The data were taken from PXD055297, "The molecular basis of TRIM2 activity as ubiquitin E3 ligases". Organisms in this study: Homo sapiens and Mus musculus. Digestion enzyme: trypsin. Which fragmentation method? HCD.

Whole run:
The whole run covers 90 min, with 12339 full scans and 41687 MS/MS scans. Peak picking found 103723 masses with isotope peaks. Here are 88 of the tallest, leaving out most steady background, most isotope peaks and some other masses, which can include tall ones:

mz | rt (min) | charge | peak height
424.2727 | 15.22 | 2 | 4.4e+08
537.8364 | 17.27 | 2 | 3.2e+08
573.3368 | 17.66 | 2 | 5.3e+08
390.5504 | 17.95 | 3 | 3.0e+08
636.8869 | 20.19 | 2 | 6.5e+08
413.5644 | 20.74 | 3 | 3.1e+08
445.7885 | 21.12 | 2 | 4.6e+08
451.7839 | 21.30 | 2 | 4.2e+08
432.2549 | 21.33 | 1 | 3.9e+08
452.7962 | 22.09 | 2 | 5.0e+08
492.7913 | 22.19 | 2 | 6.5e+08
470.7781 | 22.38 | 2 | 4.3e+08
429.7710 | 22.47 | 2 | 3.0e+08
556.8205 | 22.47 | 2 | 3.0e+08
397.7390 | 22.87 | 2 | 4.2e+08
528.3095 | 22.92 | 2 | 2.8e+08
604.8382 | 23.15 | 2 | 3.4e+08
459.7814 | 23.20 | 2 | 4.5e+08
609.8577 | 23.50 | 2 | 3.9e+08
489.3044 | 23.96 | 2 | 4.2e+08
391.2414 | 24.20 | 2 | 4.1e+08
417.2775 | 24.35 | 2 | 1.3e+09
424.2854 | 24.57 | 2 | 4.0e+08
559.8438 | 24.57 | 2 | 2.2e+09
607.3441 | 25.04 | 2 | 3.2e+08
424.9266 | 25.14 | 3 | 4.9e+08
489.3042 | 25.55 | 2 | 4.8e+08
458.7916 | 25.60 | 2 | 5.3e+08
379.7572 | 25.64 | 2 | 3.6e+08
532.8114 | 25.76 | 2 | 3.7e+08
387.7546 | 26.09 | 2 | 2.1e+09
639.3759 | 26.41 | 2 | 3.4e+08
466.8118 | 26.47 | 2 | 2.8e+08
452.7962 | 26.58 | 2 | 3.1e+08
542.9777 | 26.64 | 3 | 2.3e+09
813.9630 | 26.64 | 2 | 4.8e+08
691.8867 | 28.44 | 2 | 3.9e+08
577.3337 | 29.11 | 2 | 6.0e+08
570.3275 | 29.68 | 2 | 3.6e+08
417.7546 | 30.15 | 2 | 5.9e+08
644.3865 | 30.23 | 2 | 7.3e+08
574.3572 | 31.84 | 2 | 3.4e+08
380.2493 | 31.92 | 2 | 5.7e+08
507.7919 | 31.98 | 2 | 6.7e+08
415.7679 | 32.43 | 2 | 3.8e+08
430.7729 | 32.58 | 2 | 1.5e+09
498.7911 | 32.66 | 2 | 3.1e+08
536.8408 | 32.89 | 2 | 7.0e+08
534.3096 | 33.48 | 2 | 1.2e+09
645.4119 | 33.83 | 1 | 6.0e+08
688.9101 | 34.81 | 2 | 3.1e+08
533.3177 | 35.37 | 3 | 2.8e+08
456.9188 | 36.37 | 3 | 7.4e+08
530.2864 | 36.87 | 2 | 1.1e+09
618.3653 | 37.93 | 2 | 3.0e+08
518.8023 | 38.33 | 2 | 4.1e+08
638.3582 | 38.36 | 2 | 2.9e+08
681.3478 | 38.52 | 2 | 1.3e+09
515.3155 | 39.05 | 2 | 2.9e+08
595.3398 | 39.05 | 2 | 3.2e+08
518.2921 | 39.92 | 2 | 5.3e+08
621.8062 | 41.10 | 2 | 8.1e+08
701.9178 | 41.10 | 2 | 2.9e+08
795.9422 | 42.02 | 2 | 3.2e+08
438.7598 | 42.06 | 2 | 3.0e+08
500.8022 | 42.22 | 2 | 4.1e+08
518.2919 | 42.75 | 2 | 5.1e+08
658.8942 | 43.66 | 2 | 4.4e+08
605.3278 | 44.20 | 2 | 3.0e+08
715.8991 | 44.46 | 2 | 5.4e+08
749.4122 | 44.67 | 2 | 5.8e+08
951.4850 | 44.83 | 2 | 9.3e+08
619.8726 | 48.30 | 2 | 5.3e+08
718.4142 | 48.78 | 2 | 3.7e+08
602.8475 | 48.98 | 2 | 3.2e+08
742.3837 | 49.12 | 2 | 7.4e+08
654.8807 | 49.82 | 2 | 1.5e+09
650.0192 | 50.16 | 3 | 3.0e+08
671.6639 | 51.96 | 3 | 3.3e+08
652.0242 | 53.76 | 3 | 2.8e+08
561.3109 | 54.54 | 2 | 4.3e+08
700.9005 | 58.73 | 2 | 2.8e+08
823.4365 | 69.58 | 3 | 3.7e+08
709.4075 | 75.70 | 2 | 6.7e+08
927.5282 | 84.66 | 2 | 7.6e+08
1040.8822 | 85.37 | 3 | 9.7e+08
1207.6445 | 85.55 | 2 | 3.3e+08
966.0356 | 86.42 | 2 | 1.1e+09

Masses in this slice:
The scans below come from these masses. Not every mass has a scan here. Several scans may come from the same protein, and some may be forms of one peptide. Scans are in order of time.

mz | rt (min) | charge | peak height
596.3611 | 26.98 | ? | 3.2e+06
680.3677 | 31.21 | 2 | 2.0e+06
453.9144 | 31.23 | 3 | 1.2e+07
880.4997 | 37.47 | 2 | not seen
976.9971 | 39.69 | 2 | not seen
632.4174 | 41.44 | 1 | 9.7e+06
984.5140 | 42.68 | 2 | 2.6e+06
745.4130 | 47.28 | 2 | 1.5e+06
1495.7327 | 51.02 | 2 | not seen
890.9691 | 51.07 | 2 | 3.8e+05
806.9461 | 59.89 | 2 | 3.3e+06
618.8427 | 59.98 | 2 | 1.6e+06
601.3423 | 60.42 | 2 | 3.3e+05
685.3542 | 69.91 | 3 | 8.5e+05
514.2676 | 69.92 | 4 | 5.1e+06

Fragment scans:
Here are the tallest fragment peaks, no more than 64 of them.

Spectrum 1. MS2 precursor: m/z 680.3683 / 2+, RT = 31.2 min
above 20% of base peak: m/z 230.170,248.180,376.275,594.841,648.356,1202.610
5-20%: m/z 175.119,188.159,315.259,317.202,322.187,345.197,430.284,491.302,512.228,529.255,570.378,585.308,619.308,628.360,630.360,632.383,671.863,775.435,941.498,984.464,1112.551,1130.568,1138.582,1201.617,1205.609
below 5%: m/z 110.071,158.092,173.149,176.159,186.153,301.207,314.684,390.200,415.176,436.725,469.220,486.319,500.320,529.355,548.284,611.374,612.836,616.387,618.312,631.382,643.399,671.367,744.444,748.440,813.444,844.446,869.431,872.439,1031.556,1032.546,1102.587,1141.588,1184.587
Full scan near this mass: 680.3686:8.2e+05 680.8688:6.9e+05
Putative peptide: (tmt)-SIVNTSPPC(cam)R
Assignment confidence: 0.90
Source protein: RNA-binding protein 33 (Rbm33, Q9CXK9)
Fragment matches:
y1-NH3: 158.092
y1: 175.119
whole tag: 230.170
b1: 317.202
y3-NH3: 415.176
b2: 430.284
y4-NH3: 512.228
y4: 529.255
b3: 529.355
b4: 643.399
p-H2O(2+): 671.367
p-H2O(2+)+i: 671.863
b5: 744.444

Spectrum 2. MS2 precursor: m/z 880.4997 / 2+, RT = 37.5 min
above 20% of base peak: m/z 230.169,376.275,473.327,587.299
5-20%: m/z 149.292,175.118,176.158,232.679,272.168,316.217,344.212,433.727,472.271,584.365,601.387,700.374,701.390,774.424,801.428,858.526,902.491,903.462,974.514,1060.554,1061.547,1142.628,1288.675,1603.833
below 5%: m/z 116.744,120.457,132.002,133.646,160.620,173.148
Putative peptide: (tmt)-NQDITTASVQPK(tmt)
Assignment confidence: 0.99
Source protein: RNA-binding protein 33 (Rbm33, Q9CXK9)
Fragment matches:
whole tag: 230.169
a1: 316.217
b1: 344.212
y1: 376.275
b2: 472.271
y2: 473.327
y3-NH3: 584.365
b3: 587.299
y3: 601.387
b4: 700.374
b5: 801.428
y6: 858.526
b6: 902.491
b8: 1060.554

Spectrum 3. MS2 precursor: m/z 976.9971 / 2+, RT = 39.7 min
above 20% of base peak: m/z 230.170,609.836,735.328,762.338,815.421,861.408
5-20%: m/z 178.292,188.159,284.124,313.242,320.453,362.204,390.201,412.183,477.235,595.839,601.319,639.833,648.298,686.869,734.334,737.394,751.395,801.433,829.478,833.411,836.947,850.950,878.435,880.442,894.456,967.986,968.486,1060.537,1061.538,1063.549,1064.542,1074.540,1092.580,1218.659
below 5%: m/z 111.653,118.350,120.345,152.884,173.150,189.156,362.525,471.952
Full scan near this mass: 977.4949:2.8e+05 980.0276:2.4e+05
Putative peptide: (tmt)-C(cam)SGNNVK(tmt)PGEQASF
Assignment confidence: 0.99
Source protein: Protein GPR107 (Gpr107, Q8BUV8)
Fragment matches:
whole tag: 230.170
internal PGE: 284.124
a1: 362.204
b1: 390.201
internal PGEQ: 412.183
b2: 477.235
b7-NH3(2+): 601.319
b7(2+): 609.836
b4: 648.298
b9(2+): 686.869
y7: 735.328
b10(2+): 751.395
b5: 762.338
b11(2+): 815.421
a6: 833.411
b12(2+): 850.950
b6: 861.408
b13(2+): 894.456
p-H2O(2+): 967.986
p-NH3(2+): 968.486
y8: 1092.580
b7: 1218.659

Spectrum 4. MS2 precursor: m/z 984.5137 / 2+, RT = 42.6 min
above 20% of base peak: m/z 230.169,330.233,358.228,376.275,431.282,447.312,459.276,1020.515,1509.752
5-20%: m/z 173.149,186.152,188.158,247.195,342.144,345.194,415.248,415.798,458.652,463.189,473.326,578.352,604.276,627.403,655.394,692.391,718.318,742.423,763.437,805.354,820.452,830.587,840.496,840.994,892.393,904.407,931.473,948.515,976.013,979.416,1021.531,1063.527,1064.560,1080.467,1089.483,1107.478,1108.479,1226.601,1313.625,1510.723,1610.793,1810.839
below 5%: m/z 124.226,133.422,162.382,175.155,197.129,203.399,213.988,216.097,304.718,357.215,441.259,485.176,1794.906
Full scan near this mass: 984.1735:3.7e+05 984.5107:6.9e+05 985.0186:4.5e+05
Putative peptide: (tmt)-QTPVSYDQGANMAK(tmt)
Assignment confidence: 0.99
Source protein: Rho-related GTP-binding protein RhoE (Rnd3, P61588)
Fragment matches:
internal PV: 197.129
whole tag: 230.169
a1: 330.233
b1: 358.228
y1: 376.275
a2: 431.282
b2-H2O: 441.259
y2: 447.312
b2: 459.276
y3: 578.352
a4: 627.403
b4: 655.394
y4: 692.391
b5: 742.423
y5: 763.437
y6: 820.452
y7-NH3: 931.473
y7: 948.515
p-NH3(2+): 976.013
b7: 1020.515
y8: 1063.527
y9: 1226.601
y10: 1313.625
y12: 1509.752
y13: 1610.793
Probably mixed in: (tmt)-GDSDNSSSQVPPM(ox)LQDTDK(tmt)PK(tmt) (3+, m/z 983.84): y2 473.326, b4 604.276, b5 718.318, b6 805.354, y3 830.587, b8 979.416, b9 1107.478

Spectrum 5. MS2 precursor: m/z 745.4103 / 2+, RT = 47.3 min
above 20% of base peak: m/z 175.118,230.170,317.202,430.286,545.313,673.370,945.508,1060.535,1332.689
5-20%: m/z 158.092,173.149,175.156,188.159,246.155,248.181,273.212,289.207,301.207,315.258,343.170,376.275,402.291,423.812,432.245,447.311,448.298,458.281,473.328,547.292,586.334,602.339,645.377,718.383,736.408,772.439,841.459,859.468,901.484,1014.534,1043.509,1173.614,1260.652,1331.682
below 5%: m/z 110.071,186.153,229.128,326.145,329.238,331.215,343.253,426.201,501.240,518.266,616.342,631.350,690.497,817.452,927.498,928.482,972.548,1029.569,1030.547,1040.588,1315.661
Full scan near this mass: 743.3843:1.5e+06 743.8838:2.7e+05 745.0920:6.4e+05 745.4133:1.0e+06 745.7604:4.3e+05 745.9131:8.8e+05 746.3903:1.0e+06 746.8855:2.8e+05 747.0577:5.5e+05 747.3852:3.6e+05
Putative peptide: (tmt)-SLN(deam)GAVSLGTNAR
Assignment confidence: 0.99
Source protein: Activity-dependent neuroprotector homeobox protein (Adnp, Q9Z103)
Fragment matches:
y1-NH3: 158.092
y1: 175.118
y2-NH3: 229.128
whole tag: 230.170
y2: 246.155
a1: 289.207
b1: 317.202
y3-NH3: 343.170
a2: 402.291
b2: 430.286
y5-NH3: 501.240
y5: 518.266
b3: 545.313
b4: 602.339
y6: 631.350
a5: 645.377
b5: 673.370
y7: 718.383
p-H2O(2+): 736.408
b6: 772.439
y8: 817.452
b7-H2O: 841.459
b7: 859.468
y10-H2O: 927.498
y10-NH3: 928.482
y10: 945.508
b8: 972.548
b9: 1029.569
y11-NH3: 1043.509
y11: 1060.535
y12: 1173.614

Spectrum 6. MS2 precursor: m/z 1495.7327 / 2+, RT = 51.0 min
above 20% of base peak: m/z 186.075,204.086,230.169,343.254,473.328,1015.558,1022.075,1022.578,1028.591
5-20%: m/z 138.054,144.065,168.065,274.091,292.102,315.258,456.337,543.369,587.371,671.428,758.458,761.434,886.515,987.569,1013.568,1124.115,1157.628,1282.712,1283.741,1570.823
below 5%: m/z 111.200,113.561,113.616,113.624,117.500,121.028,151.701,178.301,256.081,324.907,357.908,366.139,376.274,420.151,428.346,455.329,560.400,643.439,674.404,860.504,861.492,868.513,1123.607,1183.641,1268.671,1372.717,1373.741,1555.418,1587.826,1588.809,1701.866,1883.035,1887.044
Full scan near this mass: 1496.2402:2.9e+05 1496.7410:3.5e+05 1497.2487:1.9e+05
Putative peptide: (tmt)-ILSQSQEPAVSSNPK(tmt) plus O-linked sugar of composition HexNAc1Hex1NeuAc2 (+947.323 Da), site not determined
Assignment confidence: 0.90
Source protein: Protein GPR107 (Gpr107, Q8BUV8)
Fragment matches:
HexNAc fragment oxonium: 138.054
HexNAc fragment oxonium: 144.065
HexNAc-2H2O oxonium: 168.065
HexNAc-H2O oxonium: 186.075
HexNAc oxonium: 204.086
whole tag: 230.169
NeuAc-H2O oxonium: 274.091
NeuAc oxonium: 292.102
a1: 315.258
b1: 343.254
HexHexNAc oxonium: 366.139
y1: 376.274
a2: 428.346
b2: 456.337
y2: 473.328
b3: 543.369
y3: 587.371
b4: 671.428
y4: 674.404
b5: 758.458
y5: 761.434
y6: 860.504
b6-H2O: 868.513
b6: 886.515
a7: 987.569
b7: 1015.558
Y0(2+): 1022.075
Y0(2+)+i: 1022.578
y8: 1028.591
Y1(2+): 1123.607
y9: 1157.628
b9: 1183.641
y10-NH3: 1268.671
b10: 1282.712
y11: 1372.717
b13: 1570.823
y13: 1587.826

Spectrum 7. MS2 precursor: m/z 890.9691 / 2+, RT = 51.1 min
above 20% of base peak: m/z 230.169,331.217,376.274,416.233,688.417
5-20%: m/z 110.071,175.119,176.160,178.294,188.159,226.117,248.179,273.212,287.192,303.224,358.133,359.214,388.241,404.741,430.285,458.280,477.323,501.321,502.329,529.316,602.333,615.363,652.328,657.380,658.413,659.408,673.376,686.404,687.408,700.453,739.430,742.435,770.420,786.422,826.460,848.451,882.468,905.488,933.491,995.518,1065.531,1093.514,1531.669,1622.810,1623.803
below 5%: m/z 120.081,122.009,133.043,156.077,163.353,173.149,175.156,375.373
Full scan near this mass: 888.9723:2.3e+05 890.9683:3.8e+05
Putative peptide: (tmt)-GEIQEFC(cam)PNTK(tmt)
Assignment confidence: 0.99
Source protein: Rho-related GTP-binding protein RhoE (Rnd3, P61588)
Fragment matches:
imm F: 120.081
imm C(cam): 133.043
whole tag: 230.169
b1: 287.192
y1: 376.274
a2: 388.241
b2: 416.233
y2: 477.323
a3: 501.321
b3: 529.316
b4: 657.380
y4: 688.417
b5: 786.422
y5: 848.451
p-NH3(2+): 882.468
a6: 905.488
b6: 933.491
y6: 995.518
b7: 1093.514

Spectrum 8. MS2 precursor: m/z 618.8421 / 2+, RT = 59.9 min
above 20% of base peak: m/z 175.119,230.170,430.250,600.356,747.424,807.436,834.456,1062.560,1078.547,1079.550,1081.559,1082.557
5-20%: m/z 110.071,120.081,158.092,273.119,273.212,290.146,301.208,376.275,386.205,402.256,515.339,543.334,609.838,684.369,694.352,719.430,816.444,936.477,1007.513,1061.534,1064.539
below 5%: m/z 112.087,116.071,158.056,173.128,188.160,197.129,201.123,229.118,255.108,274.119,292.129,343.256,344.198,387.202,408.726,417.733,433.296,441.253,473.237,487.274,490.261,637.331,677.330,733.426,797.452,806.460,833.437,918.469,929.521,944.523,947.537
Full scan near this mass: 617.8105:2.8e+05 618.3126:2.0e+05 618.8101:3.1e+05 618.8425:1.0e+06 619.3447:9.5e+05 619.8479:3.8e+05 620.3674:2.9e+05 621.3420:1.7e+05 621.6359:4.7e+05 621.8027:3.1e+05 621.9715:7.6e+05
Putative peptide: (tmt)-AEIGFSLDR
Assignment confidence: 0.99
Source protein: Protein GPR107 (Gpr107, Q8BUV8)
Fragment matches:
imm R-NH3: 112.087
imm F: 120.081
y1-NH3: 158.092
internal SL-CO: 173.128
y1: 175.119
internal SL: 201.123
internal LD: 229.118
whole tag: 230.170
y2-NH3: 273.119
a1: 273.212
internal GFS-H2O: 274.119
y2: 290.146
internal GFS: 292.129
b1: 301.208
y3-NH3: 386.205
a2: 402.256
b2: 430.250
y4-NH3: 473.237
y4: 490.261
a3: 515.339
b3: 543.334
b4: 600.356
p-H2O(2+): 609.838
y5: 637.331
y6-NH3: 677.330
y6: 694.352
a5: 719.430
b5: 747.424
a6: 806.460
y7: 807.436
b6-H2O: 816.444
b6: 834.456
y8-H2O: 918.469
b7-H2O: 929.521
y8: 936.477
b7: 947.537
b8: 1062.560

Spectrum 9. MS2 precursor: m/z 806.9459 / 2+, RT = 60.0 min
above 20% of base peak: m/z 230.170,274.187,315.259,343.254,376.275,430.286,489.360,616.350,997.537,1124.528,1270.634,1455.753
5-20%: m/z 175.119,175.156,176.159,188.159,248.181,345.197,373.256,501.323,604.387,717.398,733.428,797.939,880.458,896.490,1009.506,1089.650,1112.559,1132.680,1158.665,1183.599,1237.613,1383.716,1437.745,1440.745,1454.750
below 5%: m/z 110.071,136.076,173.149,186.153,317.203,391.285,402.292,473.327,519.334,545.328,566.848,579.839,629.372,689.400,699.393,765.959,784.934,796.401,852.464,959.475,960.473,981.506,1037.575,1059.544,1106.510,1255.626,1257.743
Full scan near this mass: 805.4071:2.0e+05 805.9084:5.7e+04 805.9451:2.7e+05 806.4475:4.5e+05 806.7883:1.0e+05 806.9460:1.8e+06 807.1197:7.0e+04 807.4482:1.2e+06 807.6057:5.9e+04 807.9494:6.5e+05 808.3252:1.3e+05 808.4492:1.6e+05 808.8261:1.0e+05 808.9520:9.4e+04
Putative peptide: (tmt)-LSADTYEDLK(tmt)
Assignment confidence: 0.99
Source protein: C-Maf-inducing protein (Cmip, Q9D486)
Fragment matches:
imm Y: 136.076
whole tag: 230.170
a1: 315.259
b1: 343.254
y1: 376.275
a2: 402.292
b2: 430.286
a3: 473.327
y2: 489.360
b3: 501.323
y3: 604.387
b4: 616.350
a5: 689.400
b5-H2O: 699.393
b5: 717.398
y4: 733.428
p-H2O(2+): 797.939
a6: 852.464
b6: 880.458
y5: 896.490
a7: 981.506
y6: 997.537
b7: 1009.506
b8-H2O: 1106.510
y7: 1112.559
b8: 1124.528
y8: 1183.599
b9: 1237.613
y9: 1270.634

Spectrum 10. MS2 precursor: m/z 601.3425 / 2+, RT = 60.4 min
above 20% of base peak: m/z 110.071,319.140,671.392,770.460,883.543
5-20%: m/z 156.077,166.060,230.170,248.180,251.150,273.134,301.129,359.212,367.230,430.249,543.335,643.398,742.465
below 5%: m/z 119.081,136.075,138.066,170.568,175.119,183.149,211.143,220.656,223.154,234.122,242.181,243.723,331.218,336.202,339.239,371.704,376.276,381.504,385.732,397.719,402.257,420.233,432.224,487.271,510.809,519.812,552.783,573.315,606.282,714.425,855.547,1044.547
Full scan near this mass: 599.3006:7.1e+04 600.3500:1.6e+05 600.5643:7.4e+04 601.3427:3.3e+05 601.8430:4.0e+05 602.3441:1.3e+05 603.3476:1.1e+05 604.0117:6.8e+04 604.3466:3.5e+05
Putative peptide: (tmt)-EAIGAVIHY
Assignment confidence: 0.99
Source protein: Neurochondrin (Ncdn, Q9Z0E0)
Fragment matches:
imm H: 110.071
imm Y: 136.075
internal IH-CO: 223.154
whole tag: 230.170
internal IH: 251.150
y2-H2O: 301.129
y2: 319.140
a1: 331.218
b1: 359.212
a2: 402.257
b2: 430.249
y3: 432.224
b8(2+): 510.809
b3: 543.335
a5: 643.398
b5: 671.392
a6: 742.465
b6: 770.460
a7: 855.547
b7: 883.543

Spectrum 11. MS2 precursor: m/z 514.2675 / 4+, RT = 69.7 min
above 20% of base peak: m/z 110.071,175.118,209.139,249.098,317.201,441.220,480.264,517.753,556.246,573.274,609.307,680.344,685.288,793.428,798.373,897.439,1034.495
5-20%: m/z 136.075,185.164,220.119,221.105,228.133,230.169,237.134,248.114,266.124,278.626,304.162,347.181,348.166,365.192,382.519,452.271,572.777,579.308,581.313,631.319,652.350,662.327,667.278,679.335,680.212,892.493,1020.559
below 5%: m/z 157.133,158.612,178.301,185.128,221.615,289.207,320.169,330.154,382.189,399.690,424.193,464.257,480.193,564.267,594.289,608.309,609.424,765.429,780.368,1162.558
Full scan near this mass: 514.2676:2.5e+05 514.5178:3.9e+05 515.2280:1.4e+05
Putative peptide: (tmt)-SYEALVQHVIEDHER
Assignment confidence: 0.99
Source protein: Activity-dependent neuroprotector homeobox protein (Adnp, Q9Z103)
Fragment matches:
imm H: 110.071
imm Y: 136.075
internal AL-CO: 157.133
y1: 175.118
internal AL: 185.128
internal HV-CO: 209.139
internal VQ: 228.133
whole tag: 230.169
internal HV: 237.134
internal QH: 266.124
y4(2+): 278.626
a1: 289.207
y2: 304.162
b1: 317.201
internal VQH: 365.192
y6(2+): 399.690
y3-NH3: 424.193
y3: 441.220
a2: 452.271
internal VQHV: 464.257
b2: 480.264
y8(2+): 517.753
y4: 556.246
y9-H2O(2+): 572.777
y9-NH3(2+): 573.274
b8(2+): 579.308
a3: 581.313
b3: 609.307
y10(2+): 631.319
a4: 652.350
b4-H2O: 662.327
y5-H2O: 667.278
b4: 680.344
y5: 685.288
a5: 765.429
y6-H2O: 780.368
b5: 793.428
y6: 798.373
b6: 892.493
y7: 897.439
b7: 1020.559
y8: 1034.495
y9: 1162.558

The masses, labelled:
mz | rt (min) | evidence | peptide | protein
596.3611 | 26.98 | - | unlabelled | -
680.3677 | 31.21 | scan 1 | (tmt)-SIVNTSPPC(cam)R | Rbm33
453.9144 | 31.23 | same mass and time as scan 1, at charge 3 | (tmt)-SIVNTSPPC(cam)R | Rbm33
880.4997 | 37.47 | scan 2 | (tmt)-NQDITTASVQPK(tmt) | Rbm33
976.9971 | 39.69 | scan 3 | (tmt)-C(cam)SGNNVK(tmt)PGEQASF | Gpr107
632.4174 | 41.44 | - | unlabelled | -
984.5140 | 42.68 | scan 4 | (tmt)-QTPVSYDQGANMAK(tmt) | Rnd3
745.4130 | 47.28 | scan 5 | (tmt)-SLN(deam)GAVSLGTNAR | Adnp
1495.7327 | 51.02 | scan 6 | (tmt)-ILSQSQEPAVSSNPK(tmt) and O-linked sugar of composition HexNAc1Hex1NeuAc2 (+947.323 Da), position not fixed by the fragments | Gpr107
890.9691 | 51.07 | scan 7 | (tmt)-GEIQEFC(cam)PNTK(tmt) | Rnd3
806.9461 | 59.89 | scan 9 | (tmt)-LSADTYEDLK(tmt) | Cmip
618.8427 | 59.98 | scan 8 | (tmt)-AEIGFSLDR | Gpr107
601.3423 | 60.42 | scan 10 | (tmt)-EAIGAVIHY | Ncdn
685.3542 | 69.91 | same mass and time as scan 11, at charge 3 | (tmt)-SYEALVQHVIEDHER | Adnp
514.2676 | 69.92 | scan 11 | (tmt)-SYEALVQHVIEDHER | Adnp

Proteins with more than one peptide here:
- Scans 1 and 2: 2 peptides of RNA-binding protein 33 (Rbm33, Q9CXK9). These scans cover residues 787-796 and 946-957 of its 1231 residues.
- Scans 3, 6 and 8: 3 peptides of Protein GPR107 (Gpr107, Q8BUV8). These scans cover residues 81-89, 151-165 and 226-239 of its 551 residues.
- Scans 4 and 7: 2 peptides of Rho-related GTP-binding protein RhoE (Rnd3, P61588). These scans cover residues 119-129 and 154-167 of its 244 residues.
- Scans 5 and 11: 2 peptides of Activity-dependent neuroprotector homeobox protein (Adnp, Q9Z103). These scans cover residues 204-216 and 232-246 of its 1108 residues.